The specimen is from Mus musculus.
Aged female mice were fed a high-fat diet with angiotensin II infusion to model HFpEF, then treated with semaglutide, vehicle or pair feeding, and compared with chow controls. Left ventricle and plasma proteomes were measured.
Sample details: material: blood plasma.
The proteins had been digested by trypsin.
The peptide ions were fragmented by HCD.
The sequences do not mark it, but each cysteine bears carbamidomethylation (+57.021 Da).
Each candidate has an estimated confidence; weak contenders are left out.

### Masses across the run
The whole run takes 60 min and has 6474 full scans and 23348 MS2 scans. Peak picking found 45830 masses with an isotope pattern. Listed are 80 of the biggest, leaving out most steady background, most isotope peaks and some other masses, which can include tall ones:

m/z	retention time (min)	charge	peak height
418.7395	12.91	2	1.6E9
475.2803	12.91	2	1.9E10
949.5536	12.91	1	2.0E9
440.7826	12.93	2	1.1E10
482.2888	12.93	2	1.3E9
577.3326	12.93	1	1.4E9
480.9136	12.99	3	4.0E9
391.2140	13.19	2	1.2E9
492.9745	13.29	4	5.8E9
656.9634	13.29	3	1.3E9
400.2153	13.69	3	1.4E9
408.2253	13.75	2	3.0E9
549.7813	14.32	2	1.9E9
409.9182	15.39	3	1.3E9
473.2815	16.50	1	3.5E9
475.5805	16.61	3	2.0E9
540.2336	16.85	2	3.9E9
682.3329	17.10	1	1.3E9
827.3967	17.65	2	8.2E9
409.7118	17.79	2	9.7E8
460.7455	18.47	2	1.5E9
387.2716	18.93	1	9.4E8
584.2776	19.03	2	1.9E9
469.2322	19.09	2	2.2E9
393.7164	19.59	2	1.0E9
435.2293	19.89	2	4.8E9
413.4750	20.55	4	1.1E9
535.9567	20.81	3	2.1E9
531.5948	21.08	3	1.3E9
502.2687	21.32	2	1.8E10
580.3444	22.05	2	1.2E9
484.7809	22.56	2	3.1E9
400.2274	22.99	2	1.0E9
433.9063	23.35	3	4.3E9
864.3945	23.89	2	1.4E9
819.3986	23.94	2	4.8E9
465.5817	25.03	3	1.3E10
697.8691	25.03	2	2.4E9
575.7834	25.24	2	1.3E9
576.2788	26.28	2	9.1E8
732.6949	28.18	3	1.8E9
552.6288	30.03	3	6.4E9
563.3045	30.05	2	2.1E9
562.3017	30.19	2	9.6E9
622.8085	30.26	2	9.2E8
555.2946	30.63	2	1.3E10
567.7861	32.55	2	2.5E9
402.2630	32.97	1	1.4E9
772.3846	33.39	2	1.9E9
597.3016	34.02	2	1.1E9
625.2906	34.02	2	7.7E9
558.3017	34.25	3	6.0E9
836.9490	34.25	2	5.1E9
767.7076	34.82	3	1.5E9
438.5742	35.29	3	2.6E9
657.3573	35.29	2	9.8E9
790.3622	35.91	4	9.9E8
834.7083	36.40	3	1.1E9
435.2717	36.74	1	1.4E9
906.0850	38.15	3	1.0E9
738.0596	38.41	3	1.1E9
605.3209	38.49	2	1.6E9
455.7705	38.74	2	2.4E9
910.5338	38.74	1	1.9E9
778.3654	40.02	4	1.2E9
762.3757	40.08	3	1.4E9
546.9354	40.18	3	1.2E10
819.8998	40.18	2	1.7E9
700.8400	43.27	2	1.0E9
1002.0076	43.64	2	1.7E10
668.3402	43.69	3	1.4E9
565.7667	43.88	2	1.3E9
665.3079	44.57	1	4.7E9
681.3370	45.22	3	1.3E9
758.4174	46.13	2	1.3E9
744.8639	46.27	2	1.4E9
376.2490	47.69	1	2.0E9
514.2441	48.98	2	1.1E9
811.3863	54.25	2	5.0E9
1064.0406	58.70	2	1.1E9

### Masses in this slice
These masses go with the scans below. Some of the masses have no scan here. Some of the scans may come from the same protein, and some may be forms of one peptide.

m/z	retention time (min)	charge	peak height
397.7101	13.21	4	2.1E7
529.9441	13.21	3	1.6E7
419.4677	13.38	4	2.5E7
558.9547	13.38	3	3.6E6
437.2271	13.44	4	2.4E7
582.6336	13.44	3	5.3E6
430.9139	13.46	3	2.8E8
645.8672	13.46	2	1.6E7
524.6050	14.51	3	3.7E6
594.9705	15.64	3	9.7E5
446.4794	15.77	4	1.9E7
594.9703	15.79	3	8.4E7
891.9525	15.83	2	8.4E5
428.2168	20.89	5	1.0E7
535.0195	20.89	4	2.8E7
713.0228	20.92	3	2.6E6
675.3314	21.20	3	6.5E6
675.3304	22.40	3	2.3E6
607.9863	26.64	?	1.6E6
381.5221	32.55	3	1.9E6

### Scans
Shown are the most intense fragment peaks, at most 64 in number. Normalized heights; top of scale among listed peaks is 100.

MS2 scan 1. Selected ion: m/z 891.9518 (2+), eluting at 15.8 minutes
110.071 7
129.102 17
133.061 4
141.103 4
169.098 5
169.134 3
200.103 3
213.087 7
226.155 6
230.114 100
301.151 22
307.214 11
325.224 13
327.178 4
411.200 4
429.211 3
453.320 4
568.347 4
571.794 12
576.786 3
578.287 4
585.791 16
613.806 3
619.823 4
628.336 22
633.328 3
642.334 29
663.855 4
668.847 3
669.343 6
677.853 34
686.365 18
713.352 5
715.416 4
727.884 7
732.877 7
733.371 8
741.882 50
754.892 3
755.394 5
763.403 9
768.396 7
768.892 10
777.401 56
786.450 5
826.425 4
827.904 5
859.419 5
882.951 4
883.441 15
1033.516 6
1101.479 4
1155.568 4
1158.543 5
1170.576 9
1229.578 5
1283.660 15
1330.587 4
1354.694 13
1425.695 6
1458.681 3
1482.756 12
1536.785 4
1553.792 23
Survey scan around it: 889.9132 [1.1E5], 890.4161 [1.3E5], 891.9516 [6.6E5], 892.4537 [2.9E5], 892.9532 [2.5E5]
Peak labels: 133.061: y1+, 230.114: y2+, 301.151: y3+, 429.211: y4+, 1330.587: y12+, 1458.681: y13+, 827.904: y15++, 226.155: b2+, 325.224: b3+, 453.320: b4+, 568.347: b5+, 715.416: b6+, 786.450: b7+, 1033.516: b9+, 1170.576: b10+, 585.791: b10++, 1283.660: b11+, 642.334: b11++, 1354.694: b12+, 677.853: b12++, 1482.756: b13+, 741.882: b13++, 1553.792: b14+, 777.401: b14++, 213.087: y2-NH3+, 411.200: y4-H2O+, 733.371: y7-NH3+, 307.214: b3-H2O+, 576.786: b10-H2O++, 633.328: b11-H2O++, 668.847: b12-H2O++, 669.343: b12-NH3++, 732.877: b13-H2O++, 768.396: b14-H2O++, 768.892: b14-NH3++, 882.951: parent-H2O++, 883.441: parent-NH3++, 141.103: internal-AP-CO, 169.098: internal-AP, 200.103: internal-AQ, 110.071: immonium H
Sequence: KPVKDFASCHLAQAPN
How sure: very high
From: Serotransferrin (Tf, Q921I1)

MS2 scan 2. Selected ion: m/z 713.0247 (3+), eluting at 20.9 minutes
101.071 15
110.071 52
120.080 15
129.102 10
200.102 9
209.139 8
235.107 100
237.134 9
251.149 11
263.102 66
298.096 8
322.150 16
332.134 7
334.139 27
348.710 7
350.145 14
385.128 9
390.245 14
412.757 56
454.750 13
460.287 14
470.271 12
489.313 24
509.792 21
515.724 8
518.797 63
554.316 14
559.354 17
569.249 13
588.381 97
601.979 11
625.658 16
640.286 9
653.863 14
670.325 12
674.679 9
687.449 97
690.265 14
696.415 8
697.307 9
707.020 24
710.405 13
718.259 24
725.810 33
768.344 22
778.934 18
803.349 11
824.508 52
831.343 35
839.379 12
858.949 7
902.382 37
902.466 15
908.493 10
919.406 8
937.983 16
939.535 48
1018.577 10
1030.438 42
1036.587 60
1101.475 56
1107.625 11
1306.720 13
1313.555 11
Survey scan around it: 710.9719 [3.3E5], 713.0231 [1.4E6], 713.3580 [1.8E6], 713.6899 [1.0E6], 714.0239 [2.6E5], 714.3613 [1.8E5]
Peak labels: 390.245: y3+, 489.313: y4+, 588.381: y5+, 687.449: y6+, 824.508: y7+, 412.757: y7++, 939.535: y8+, 470.271: y8++, 1036.587: y9+, 518.797: y9++, 1107.625: y10+, 554.316: y10++, 1306.720: y12+, 653.863: y12++, 710.405: y13++, 778.934: y14++, 858.949: y15++, 902.466: y16++, 601.979: y16+++, 937.983: y17++, 625.658: y17+++, 674.679: y18+++, 263.102: b2+, 334.139: b3+, 718.259: b6+, 831.343: b7+, 902.382: b8+, 1030.438: b9+, 515.724: b9++, 1101.475: b10+, 1313.555: b12+, 725.810: b13++, 129.102: y1-H2O+, 1018.577: y9-H2O+, 509.792: y9-H2O++, 235.107: a2+, 690.265: a6+, 803.349: a7+, 707.020: parent-H2O+++, 200.102: internal-AQ, 209.139: internal-HV-CO, 237.134: internal-HV, 251.149: internal-HL, 298.096: internal-CH, 350.145: internal-PN[+0.9840]H, 385.128: internal-SCH, 101.071: immonium Q, 110.071: immonium H, 120.080: immonium F
Sequence: DFASCHLAQAPN[+0.9840]HVVVSRK
How sure: very high
From: Serotransferrin (Tf, Q921I1)

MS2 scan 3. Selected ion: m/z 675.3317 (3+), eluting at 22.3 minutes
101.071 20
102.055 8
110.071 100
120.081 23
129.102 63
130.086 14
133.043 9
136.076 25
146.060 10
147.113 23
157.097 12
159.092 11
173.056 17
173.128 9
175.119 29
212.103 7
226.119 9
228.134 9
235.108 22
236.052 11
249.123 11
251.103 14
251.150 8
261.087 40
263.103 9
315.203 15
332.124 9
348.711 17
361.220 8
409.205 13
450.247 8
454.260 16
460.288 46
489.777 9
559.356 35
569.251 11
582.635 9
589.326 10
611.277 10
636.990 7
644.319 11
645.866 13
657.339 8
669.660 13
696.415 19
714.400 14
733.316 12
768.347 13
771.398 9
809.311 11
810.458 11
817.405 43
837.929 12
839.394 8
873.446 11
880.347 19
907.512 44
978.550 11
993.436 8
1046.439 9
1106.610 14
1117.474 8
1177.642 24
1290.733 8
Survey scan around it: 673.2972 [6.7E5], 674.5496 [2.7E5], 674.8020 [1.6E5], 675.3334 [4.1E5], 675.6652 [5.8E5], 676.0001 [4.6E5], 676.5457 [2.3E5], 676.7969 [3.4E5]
Peak labels: nothing assigned
Sequence: no reliable match

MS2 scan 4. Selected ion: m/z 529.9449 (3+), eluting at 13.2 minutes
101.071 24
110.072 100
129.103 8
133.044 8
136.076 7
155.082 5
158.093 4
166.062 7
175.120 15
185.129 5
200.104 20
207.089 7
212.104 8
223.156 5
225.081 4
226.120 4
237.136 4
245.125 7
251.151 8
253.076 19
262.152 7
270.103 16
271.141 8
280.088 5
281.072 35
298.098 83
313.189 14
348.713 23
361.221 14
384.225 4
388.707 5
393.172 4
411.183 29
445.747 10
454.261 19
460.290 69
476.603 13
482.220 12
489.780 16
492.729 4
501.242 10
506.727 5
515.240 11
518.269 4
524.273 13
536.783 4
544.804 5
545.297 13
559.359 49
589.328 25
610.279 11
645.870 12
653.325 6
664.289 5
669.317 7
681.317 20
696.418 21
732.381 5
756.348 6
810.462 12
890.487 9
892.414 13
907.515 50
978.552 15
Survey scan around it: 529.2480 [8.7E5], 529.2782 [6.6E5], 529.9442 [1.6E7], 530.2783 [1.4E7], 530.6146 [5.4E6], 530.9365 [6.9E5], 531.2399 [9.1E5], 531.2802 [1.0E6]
Peak labels: 175.120: y1+, 262.152: y2+, 361.221: y3+, 460.290: y4+, 559.359: y5+, 696.418: y6+, 348.713: y6++, 810.462: y7+, 907.515: y8+, 454.261: y8++, 978.552: y9+, 489.780: y9++, 589.328: y11++, 645.870: y12++, 476.603: y13+++, 298.098: b2+, 411.183: b3+, 482.220: b4+, 610.279: b5+, 681.317: b6+, 892.414: b8+, 515.240: b9++, 158.093: y1-NH3+, 245.125: y2-NH3+, 890.487: y8-NH3+, 445.747: y8-NH3++, 544.804: y10-H2O++, 545.297: y10-NH3++, 280.088: b2-H2O+, 393.172: b3-H2O+, 664.289: b6-NH3+, 506.727: b9-NH3++, 133.044: a1+, 270.103: a2+, 653.325: a6+, 524.273: parent-NH3+++, 185.129: internal-LA, 200.104: internal-AQ, 212.104: internal-PN, 223.156: internal-HL-CO, 237.136: internal-HV, 251.151: internal-HL, 271.141: internal-AQA, 313.189: internal-LAQ, 384.225: internal-LAQA, 101.071: immonium Q, 110.072: immonium H
Sequence: CHLAQAPNHVVVSR
How sure: very high
From: Serotransferrin (Tf, Q921I1)

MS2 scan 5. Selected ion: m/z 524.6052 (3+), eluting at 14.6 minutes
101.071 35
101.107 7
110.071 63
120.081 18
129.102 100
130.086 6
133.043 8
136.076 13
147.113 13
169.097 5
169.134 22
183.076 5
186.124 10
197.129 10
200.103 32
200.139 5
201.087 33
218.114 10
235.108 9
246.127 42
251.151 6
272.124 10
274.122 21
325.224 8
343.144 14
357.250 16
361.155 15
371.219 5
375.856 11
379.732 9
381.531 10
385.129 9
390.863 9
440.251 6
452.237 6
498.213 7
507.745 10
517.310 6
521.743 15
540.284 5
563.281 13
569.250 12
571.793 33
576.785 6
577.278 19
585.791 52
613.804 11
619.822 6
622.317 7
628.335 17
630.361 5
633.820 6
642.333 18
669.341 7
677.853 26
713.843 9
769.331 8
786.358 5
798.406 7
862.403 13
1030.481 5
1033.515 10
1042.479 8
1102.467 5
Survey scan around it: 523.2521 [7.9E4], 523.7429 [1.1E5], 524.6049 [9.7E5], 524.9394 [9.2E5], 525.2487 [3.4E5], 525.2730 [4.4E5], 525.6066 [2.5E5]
Against scan 1, the neutral mass is about 211.10 Da lighter. Shared peaks include scan 1's b3+, b9+, b10++, b11++ and b12++. Moved by the same mass: scan 1's y4+ to 218.114 (y2+ here).
Peak labels: 218.114: y2+, 786.358: y7+, 325.224: b3+, 1033.515: b9+, 585.791: b10++, 642.333: b11++, 677.853: b12++, 200.103: y2-H2O+, 201.087: y2-NH3+, 272.124: y3-NH3+, 769.331: y7-NH3+, 1102.467: y10-NH3+, 713.843: y13-NH3++, 576.785: b10-H2O++, 577.278: b10-NH3++, 633.820: b11-NH3++, 669.341: b12-NH3++, 101.107: a1+, 385.129: internal-SCH, 440.251: internal-PVKD, 498.213: internal-SCHL, 101.071: immonium Q, 110.071: immonium H, 120.081: immonium F, 133.043: immonium C(cam)
Sequence: KPVKDFASCHLAQA
How sure: high
From: Serotransferrin (Tf, Q921I1)

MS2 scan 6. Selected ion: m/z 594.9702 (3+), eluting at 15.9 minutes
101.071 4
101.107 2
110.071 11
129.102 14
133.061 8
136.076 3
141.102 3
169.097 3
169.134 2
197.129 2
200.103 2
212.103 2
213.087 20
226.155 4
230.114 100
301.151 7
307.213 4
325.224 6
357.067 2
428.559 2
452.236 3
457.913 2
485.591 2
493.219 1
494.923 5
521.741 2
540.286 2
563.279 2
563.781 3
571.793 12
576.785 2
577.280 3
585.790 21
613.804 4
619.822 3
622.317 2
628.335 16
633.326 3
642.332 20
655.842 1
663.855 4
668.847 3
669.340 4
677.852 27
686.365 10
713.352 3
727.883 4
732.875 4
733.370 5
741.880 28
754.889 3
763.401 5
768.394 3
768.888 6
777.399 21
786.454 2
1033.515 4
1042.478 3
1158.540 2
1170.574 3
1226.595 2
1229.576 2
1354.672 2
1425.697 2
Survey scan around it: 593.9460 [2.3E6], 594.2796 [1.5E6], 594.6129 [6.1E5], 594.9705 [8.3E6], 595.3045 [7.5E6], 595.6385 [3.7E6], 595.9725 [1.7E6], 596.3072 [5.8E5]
Same neutral mass as scan 1, in a different charge state and at about the same time. Shared peaks include scan 1's b10++, b11++, b12++, b13++, b14++, y1+, y2+ and y3+.
Peak labels: 133.061: y1+, 230.114: y2+, 301.151: y3+, 226.155: b2+, 325.224: b3+, 786.454: b7+, 1033.515: b9+, 1170.574: b10+, 585.790: b10++, 642.332: b11++, 677.852: b12++, 741.880: b13++, 777.399: b14++, 212.103: y2-H2O+, 213.087: y2-NH3+, 733.370: y7-NH3+, 307.213: b3-H2O+, 576.785: b10-H2O++, 577.280: b10-NH3++, 633.326: b11-H2O++, 668.847: b12-H2O++, 669.340: b12-NH3++, 732.875: b13-H2O++, 768.394: b14-H2O++, 768.888: b14-NH3++, 101.107: a1+, 141.102: internal-AP-CO, 169.097: internal-AP, 169.134: internal-PV-CO, 197.129: internal-PV, 200.103: internal-AQ, 101.071: immonium Q, 110.071: immonium H
Sequence: KPVKDFASCHLAQAPN
How sure: very high
From: Serotransferrin (Tf, Q921I1)

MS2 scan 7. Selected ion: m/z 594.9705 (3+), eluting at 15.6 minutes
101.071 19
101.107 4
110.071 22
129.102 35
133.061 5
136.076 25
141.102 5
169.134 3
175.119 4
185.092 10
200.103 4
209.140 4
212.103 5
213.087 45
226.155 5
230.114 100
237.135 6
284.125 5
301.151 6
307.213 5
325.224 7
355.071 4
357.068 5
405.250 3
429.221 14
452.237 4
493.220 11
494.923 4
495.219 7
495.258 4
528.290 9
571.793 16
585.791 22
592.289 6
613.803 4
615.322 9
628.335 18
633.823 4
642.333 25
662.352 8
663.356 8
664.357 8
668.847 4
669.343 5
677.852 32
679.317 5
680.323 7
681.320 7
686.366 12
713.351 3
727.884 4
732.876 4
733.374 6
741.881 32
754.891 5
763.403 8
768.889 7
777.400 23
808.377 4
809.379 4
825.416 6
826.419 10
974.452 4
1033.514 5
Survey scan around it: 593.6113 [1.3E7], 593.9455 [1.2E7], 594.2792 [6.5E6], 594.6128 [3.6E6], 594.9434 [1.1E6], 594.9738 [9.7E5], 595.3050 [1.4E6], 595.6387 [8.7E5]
The same neutral mass as scan 1, at another charge and at about the same time. Recurring here: scan 1's b10++, b11++, b12++, b13++, b14++, y1+, y2+ and y3+.
Peak labels: 133.061: y1+, 230.114: y2+, 301.151: y3+, 226.155: b2+, 325.224: b3+, 1033.514: b9+, 585.791: b10++, 642.333: b11++, 677.852: b12++, 741.881: b13++, 777.400: b14++, 212.103: y2-H2O+, 213.087: y2-NH3+, 284.125: y3-NH3+, 307.213: b3-H2O+, 633.823: b11-NH3++, 668.847: b12-H2O++, 669.343: b12-NH3++, 732.876: b13-H2O++, 768.889: b14-NH3++, 101.107: a1+, 200.103: internal-AQ, 101.071: immonium Q, 110.071: immonium H, 733.374: b13-H2O++ isotope
Sequence: KPVKDFASCHLAQAPN
How sure: very high
From: Serotransferrin (Tf, Q921I1)

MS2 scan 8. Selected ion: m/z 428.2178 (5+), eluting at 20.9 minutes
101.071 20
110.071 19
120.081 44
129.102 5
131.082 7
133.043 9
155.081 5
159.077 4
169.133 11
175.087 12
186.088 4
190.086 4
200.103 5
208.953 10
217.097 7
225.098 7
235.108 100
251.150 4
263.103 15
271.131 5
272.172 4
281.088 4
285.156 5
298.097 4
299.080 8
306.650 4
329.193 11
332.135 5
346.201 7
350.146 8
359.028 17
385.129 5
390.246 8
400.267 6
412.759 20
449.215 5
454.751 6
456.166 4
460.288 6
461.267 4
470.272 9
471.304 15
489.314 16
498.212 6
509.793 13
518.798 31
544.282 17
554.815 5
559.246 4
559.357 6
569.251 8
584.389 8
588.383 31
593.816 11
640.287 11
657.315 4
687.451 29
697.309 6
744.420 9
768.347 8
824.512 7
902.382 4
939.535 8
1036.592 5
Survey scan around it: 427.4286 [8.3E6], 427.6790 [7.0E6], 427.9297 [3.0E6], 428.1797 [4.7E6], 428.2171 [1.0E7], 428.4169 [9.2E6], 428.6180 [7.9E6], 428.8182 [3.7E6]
Same neutral mass as scan 2, at another charge and at about the same time. Shared peaks include scan 2's y5+, y6+, y7+, y7++, y8+, y8++, y9+ and y9++.
Peak labels: 390.246: y3+, 489.314: y4+, 588.383: y5+, 687.451: y6+, 824.512: y7+, 412.759: y7++, 939.535: y8+, 470.272: y8++, 1036.592: y9+, 518.798: y9++, 346.201: y9+++, 263.103: b2+, 902.382: b8+, 129.102: y1-H2O+, 471.304: y4-H2O+, 461.267: y8-H2O++, 509.793: y9-H2O++, 235.108: a2+, 131.082: internal-AS-CO, 159.077: internal-AS, 200.103: internal-AQ, 251.150: internal-HL, 298.097: internal-CH, 350.146: internal-PN[+0.9840]H, 385.129: internal-SCH, 449.215: internal-PN[+0.9840]HV, 456.166: internal-ASCH, 498.212: internal-SCHL, 101.071: immonium Q, 110.071: immonium H, 120.081: immonium F, 133.043: immonium C(cam)
Sequence: DFASCHLAQAPN[+0.9840]HVVVSRK
How sure: very high
From: Serotransferrin (Tf, Q921I1)

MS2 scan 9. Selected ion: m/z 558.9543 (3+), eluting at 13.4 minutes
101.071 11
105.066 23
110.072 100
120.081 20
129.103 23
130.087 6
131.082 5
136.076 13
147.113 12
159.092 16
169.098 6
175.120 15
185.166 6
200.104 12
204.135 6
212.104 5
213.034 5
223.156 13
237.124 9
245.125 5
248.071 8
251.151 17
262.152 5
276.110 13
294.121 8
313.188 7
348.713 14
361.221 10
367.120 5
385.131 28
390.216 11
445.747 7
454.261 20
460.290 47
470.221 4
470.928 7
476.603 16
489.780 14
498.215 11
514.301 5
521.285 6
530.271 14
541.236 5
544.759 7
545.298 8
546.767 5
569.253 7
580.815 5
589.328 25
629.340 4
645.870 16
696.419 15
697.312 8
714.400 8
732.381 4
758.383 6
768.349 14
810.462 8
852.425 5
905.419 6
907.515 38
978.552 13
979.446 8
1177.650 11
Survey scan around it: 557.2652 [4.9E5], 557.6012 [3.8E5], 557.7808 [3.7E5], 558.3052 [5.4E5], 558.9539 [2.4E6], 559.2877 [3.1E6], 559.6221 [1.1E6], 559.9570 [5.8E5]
Compared with scan 4, this peptide measures about 87.03 Da heavier. Shared peaks include that scan's y7+, y8+, y8++, y9+, y9++, y11++, y12++ and y13+++. Shifted by that mass: that scan's b2+ to 385.131 (b3+ here), b3+ to 498.215 (b4+ here), b4+ to 569.253 (b5+ here), b5+ to 697.312 (b6+ here), b6+ to 768.349 (b7+ here).
Peak labels: 175.120: y1+, 262.152: y2+, 361.221: y3+, 460.290: y4+, 696.419: y6+, 348.713: y6++, 810.462: y7+, 907.515: y8+, 454.261: y8++, 978.552: y9+, 489.780: y9++, 1177.650: y11+, 589.328: y11++, 645.870: y12++, 714.400: y13++, 476.603: y13+++, 248.071: b2+, 385.131: b3+, 498.215: b4+, 569.253: b5+, 697.312: b6+, 768.349: b7+, 979.446: b9+, 245.125: y2-NH3+, 445.747: y8-NH3++, 545.298: y10-NH3++, 580.815: y11-NH3++, 367.120: b3-H2O+, 470.221: a4+, 169.098: internal-AP, 200.104: internal-AQ, 212.104: internal-PN, 223.156: internal-HL-CO, 251.151: internal-HL, 313.188: internal-LAQ, 101.071: immonium Q, 110.072: immonium H
Sequence: SCHLAQAPNHVVVSR
How sure: very high
From: Serotransferrin (Tf, Q921I1)

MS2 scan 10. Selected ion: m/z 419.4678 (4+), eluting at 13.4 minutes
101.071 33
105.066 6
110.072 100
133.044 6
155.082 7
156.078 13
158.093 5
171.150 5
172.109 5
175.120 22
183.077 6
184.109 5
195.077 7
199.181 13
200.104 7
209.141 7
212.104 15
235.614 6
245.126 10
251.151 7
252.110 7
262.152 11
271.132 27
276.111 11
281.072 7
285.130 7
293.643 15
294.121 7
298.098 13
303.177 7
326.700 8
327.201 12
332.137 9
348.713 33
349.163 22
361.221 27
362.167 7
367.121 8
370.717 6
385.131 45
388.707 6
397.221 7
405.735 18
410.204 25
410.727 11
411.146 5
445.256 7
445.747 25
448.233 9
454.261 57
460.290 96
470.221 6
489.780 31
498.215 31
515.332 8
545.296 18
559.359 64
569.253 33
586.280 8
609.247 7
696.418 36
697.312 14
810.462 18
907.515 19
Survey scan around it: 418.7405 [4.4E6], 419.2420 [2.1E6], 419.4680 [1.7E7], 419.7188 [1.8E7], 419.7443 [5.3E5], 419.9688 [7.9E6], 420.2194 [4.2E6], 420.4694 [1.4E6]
The same neutral mass as scan 9, at another charge and at about the same time. Recurring here: that scan's y3+, y4+, y6+, y6++, y7+, y8+, y8++ and y9++.
Peak labels: 175.120: y1+, 262.152: y2+, 361.221: y3+, 460.290: y4+, 559.359: y5+, 696.418: y6+, 348.713: y6++, 810.462: y7+, 405.735: y7++, 907.515: y8+, 454.261: y8++, 303.177: y8+++, 489.780: y9++, 385.131: b3+, 498.215: b4+, 569.253: b5+, 285.130: b5++, 697.312: b6+, 349.163: b6++, 158.093: y1-NH3+, 245.126: y2-NH3+, 172.109: y3-H2O++, 397.221: y7-NH3++, 445.256: y8-H2O++, 445.747: y8-NH3++, 545.296: y10-NH3++, 367.121: b3-H2O+, 470.221: a4+, 184.109: internal-PN-CO, 200.104: internal-AQ, 212.104: internal-PN, 251.151: internal-HL, 252.110: internal-NH, 298.098: internal-CH, 448.233: internal-PNHV, 101.071: immonium Q, 110.072: immonium H, 133.044: immonium C(cam)
Sequence: SCHLAQAPNHVVVSR
How sure: very high
From: Serotransferrin (Tf, Q921I1)

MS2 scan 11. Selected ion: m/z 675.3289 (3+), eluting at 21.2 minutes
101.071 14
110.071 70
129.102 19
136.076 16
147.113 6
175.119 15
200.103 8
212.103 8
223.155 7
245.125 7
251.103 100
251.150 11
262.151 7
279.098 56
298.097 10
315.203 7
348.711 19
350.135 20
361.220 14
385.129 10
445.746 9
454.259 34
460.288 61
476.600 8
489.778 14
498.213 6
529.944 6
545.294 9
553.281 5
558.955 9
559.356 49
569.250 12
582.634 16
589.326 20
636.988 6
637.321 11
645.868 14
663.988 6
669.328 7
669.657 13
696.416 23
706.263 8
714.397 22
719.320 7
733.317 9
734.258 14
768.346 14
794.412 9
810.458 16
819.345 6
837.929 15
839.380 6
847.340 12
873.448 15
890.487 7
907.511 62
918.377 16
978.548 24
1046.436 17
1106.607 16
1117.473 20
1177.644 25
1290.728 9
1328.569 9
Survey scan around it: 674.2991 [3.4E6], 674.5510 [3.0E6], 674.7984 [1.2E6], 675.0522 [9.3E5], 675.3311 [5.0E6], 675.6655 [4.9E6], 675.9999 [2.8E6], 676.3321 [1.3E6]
Peak labels: nothing assigned
Sequence: none found

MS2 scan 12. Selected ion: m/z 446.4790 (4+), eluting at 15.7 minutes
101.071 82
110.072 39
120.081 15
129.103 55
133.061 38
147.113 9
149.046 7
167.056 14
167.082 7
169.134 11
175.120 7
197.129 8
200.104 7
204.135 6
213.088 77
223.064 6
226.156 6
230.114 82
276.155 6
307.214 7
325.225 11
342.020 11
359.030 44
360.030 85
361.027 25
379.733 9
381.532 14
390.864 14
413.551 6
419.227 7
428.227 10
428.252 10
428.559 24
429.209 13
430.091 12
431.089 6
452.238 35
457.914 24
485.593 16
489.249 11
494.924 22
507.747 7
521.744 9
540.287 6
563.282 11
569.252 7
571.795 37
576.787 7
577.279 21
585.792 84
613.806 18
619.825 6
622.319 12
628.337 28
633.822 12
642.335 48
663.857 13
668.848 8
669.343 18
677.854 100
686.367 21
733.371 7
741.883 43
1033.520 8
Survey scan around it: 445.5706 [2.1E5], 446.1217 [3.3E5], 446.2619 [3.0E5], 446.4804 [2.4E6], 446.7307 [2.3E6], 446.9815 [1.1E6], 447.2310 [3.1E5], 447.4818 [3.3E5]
Same neutral mass as scan 6, in a different charge state and at about the same time. The peaks in common include scan 6's b3+, b9+, b10++, b11++, b12++, b13++, y1+ and y2+.
Peak labels: 133.061: y1+, 230.114: y2+, 429.209: y4+, 226.156: b2+, 325.225: b3+, 1033.520: b9+, 585.792: b10++, 390.864: b10+++, 642.335: b11++, 428.559: b11+++, 677.854: b12++, 452.238: b12+++, 741.883: b13++, 494.924: b13+++, 213.088: y2-NH3+, 733.371: y7-NH3+, 307.214: b3-H2O+, 576.787: b10-H2O++, 577.279: b10-NH3++, 633.822: b11-NH3++, 668.848: b12-H2O++, 669.343: b12-NH3++, 169.134: internal-PV-CO, 197.129: internal-PV, 200.104: internal-AQ, 101.071: immonium Q, 110.072: immonium H, 120.081: immonium F
Sequence: KPVKDFASCHLAQAPN
How sure: very high
From: Serotransferrin (Tf, Q921I1)

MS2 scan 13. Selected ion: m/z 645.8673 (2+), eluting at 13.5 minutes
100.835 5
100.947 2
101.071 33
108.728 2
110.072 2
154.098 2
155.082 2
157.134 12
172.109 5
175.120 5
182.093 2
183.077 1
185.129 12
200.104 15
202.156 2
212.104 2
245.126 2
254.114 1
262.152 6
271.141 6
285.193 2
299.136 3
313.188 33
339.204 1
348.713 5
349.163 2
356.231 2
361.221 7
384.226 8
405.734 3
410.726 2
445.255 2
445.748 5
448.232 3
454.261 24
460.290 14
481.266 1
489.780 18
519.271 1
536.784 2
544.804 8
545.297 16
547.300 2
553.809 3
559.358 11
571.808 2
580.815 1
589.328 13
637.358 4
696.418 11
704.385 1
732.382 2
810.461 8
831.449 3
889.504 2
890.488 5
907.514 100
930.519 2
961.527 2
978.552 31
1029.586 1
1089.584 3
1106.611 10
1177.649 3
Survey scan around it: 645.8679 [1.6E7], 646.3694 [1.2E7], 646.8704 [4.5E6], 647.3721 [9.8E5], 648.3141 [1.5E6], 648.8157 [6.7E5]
Against scan 4, this peptide measures about 297.09 Da lighter. Recurring here: that scan's y6+, y6++, y7+, y8+, y8++, y9+, y9++ and y11++. Moved by the same mass: that scan's b4+ to 185.129 (b2+ here), b5+ to 313.188 (b3+ here), b6+ to 384.226 (b4+ here).
Peak labels: 175.120: y1+, 262.152: y2+, 361.221: y3+, 460.290: y4+, 559.358: y5+, 696.418: y6+, 348.713: y6++, 810.461: y7+, 405.734: y7++, 907.514: y8+, 454.261: y8++, 978.552: y9+, 489.780: y9++, 1106.611: y10+, 553.809: y10++, 1177.649: y11+, 589.328: y11++, 185.129: b2+, 313.188: b3+, 384.226: b4+, 732.382: b7+, 831.449: b8+, 930.519: b9+, 1029.586: b10+, 245.126: y2-NH3+, 889.504: y8-H2O+, 890.488: y8-NH3+, 445.255: y8-H2O++, 445.748: y8-NH3++, 961.527: y9-NH3+, 481.266: y9-NH3++, 1089.584: y10-NH3+, 544.804: y10-H2O++, 545.297: y10-NH3++, 580.815: y11-NH3++, 157.134: a2+, 285.193: a3+, 356.231: a4+, 704.385: a7+, 637.358: parent-NH3++, 172.109: internal-AQ-CO, 200.104: internal-AQ, 212.104: internal-PN, 271.141: internal-AQA, 349.163: internal-PNH, 448.232: internal-PNHV, 547.300: internal-PNHVV, 101.071: immonium Q, 110.072: immonium H
Sequence: LAQAPNHVVVSR
How sure: very high
From: Serotransferrin (Tf, Q921I1)

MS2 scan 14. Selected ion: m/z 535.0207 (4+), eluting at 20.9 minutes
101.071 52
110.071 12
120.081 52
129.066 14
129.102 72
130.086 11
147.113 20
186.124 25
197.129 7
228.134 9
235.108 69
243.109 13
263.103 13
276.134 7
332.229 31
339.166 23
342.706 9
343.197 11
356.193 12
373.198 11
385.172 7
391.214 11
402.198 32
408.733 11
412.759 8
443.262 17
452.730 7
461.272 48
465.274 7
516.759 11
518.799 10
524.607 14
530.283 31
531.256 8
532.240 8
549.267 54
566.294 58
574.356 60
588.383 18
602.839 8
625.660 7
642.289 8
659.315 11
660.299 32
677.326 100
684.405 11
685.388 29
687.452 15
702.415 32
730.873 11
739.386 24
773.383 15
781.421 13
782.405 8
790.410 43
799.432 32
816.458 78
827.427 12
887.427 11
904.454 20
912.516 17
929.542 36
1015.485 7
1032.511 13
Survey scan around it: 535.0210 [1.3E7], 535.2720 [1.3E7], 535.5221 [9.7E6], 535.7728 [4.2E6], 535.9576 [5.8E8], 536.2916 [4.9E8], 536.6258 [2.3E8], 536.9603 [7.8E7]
Same neutral mass as scan 8, at another charge and at about the same time. Shared peaks include that scan's b2+, y5+, y6+, y7++ and y9++.
Peak labels: 147.113: y1+, 588.383: y5+, 687.452: y6+, 412.759: y7++, 518.799: y9++, 625.660: y17+++, 263.103: b2+, 129.102: y1-H2O+, 130.086: y1-NH3+, 461.272: y8-H2O++, 235.108: a2+, 101.071: immonium Q, 110.071: immonium H, 120.081: immonium F
Sequence: DFASCHLAQAPN[+0.9840]HVVVSRK
How sure: high
From: Serotransferrin (Tf, Q921I1)

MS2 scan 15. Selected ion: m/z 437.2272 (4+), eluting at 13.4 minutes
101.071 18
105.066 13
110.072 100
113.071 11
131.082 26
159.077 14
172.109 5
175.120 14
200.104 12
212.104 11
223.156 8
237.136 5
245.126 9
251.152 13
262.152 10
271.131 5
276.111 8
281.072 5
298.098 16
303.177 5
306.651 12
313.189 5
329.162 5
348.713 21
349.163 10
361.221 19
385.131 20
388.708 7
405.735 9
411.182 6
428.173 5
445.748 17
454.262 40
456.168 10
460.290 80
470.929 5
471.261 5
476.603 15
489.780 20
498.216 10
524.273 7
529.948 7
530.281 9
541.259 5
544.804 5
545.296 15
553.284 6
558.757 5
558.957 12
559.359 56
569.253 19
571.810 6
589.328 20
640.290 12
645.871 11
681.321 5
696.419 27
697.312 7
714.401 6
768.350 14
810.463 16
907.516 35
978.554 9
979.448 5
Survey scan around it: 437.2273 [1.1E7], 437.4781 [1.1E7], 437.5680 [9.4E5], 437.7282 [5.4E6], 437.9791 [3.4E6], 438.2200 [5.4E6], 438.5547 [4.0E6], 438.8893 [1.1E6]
Relative to scan 10, the neutral mass is about 71.04 Da heavier. Shared peaks include scan 10's y6+, y6++, y7+, y7++, y8+, y8++, y8+++ and y9++. Shifted by that mass: that scan's b3+ to 456.168 (b4+ here), b4+ to 569.253 (b5+ here), b5+ to 640.290 (b6+ here), b6+ to 768.350 (b7+ here).
Peak labels: 175.120: y1+, 262.152: y2+, 361.221: y3+, 460.290: y4+, 559.359: y5+, 696.419: y6+, 348.713: y6++, 810.463: y7+, 405.735: y7++, 907.516: y8+, 454.262: y8++, 303.177: y8+++, 978.554: y9+, 489.780: y9++, 589.328: y11++, 645.871: y12++, 714.401: y13++, 476.603: y13+++, 529.948: y14+++, 558.957: y15+++, 159.077: b2+, 456.168: b4+, 569.253: b5+, 640.290: b6+, 768.350: b7+, 245.126: y2-NH3+, 172.109: y3-H2O++, 445.748: y8-NH3++, 544.804: y10-H2O++, 545.296: y10-NH3++, 131.082: a2+, 428.173: a4+, 541.259: a5+, 200.104: internal-AQ, 212.104: internal-PN, 223.156: internal-HL-CO, 237.136: internal-HV, 251.152: internal-HL, 298.098: internal-CH, 313.189: internal-LAQ, 349.163: internal-PNH, 385.131: internal-SCH, 411.182: internal-CHL, 498.216: internal-SCHL, 101.071: immonium Q, 110.072: immonium H, 530.281: y14+++ isotope
Sequence: ASCHLAQAPNHVVVSR
How sure: very high
From: Serotransferrin (Tf, Q921I1)

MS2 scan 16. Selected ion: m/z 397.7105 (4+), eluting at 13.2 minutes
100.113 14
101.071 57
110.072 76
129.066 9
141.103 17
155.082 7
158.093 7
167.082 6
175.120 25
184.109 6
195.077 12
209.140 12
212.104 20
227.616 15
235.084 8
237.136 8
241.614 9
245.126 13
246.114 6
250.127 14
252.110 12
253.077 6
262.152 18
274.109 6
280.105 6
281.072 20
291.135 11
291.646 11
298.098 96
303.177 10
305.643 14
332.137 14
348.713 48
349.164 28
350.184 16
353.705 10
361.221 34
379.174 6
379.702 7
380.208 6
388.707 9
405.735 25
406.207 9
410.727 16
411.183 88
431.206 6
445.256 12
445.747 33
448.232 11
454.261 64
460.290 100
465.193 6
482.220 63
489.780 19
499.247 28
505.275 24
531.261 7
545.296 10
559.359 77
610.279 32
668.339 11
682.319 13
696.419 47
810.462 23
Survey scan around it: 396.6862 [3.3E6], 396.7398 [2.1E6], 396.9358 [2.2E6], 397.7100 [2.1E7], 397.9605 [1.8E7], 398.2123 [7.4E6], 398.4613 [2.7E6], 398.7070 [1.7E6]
Same neutral mass as scan 4, in a different charge state and at about the same time. Recurring here: that scan's y3+, y4+, y5+, y6+, y6++, y7+, y8++ and y9++.
Peak labels: 175.120: y1+, 262.152: y2+, 361.221: y3+, 460.290: y4+, 559.359: y5+, 696.419: y6+, 348.713: y6++, 810.462: y7+, 405.735: y7++, 454.261: y8++, 303.177: y8+++, 489.780: y9++, 298.098: b2+, 411.183: b3+, 482.220: b4+, 241.614: b4++, 610.279: b5+, 305.643: b5++, 158.093: y1-NH3+, 245.126: y2-NH3+, 445.256: y8-H2O++, 445.747: y8-NH3++, 545.296: y10-NH3++, 184.109: internal-PN-CO, 209.140: internal-HV-CO, 212.104: internal-PN, 237.136: internal-HV, 252.110: internal-NH, 349.164: internal-PNH, 448.232: internal-PNHV, 101.071: immonium Q, 110.072: immonium H
Sequence: CHLAQAPNHVVVSR
How sure: very high
From: Serotransferrin (Tf, Q921I1)

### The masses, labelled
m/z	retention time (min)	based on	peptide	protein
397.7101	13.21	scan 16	CHLAQAPNHVVVSR	Tf
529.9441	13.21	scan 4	CHLAQAPNHVVVSR	Tf
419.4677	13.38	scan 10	SCHLAQAPNHVVVSR	Tf
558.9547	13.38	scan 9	SCHLAQAPNHVVVSR	Tf
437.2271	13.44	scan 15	ASCHLAQAPNHVVVSR	Tf
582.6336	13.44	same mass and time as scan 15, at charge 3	ASCHLAQAPNHVVVSR	Tf
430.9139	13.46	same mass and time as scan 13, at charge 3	LAQAPNHVVVSR	Tf
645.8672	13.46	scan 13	LAQAPNHVVVSR	Tf
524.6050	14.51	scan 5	KPVKDFASCHLAQA	Tf
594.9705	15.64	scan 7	KPVKDFASCHLAQAPN	Tf
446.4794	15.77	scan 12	KPVKDFASCHLAQAPN	Tf
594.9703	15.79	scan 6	KPVKDFASCHLAQAPN	Tf
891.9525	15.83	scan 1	KPVKDFASCHLAQAPN	Tf
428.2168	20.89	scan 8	DFASCHLAQAPN[+0.9840]HVVVSRK	Tf
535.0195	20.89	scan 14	DFASCHLAQAPN[+0.9840]HVVVSRK	Tf
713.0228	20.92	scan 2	DFASCHLAQAPN[+0.9840]HVVVSRK	Tf
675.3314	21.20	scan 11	unlabelled	-
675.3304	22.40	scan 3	unlabelled	-
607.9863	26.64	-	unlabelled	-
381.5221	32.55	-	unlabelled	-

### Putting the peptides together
- Scans 1, 2, 4, 5, 6, 7, 8, 9, 10, 12, 13, 14, 15 and 16: 7 peptides of Serotransferrin (Tf, Q921I1). These scans cover residues 589-611 of its 697 residues.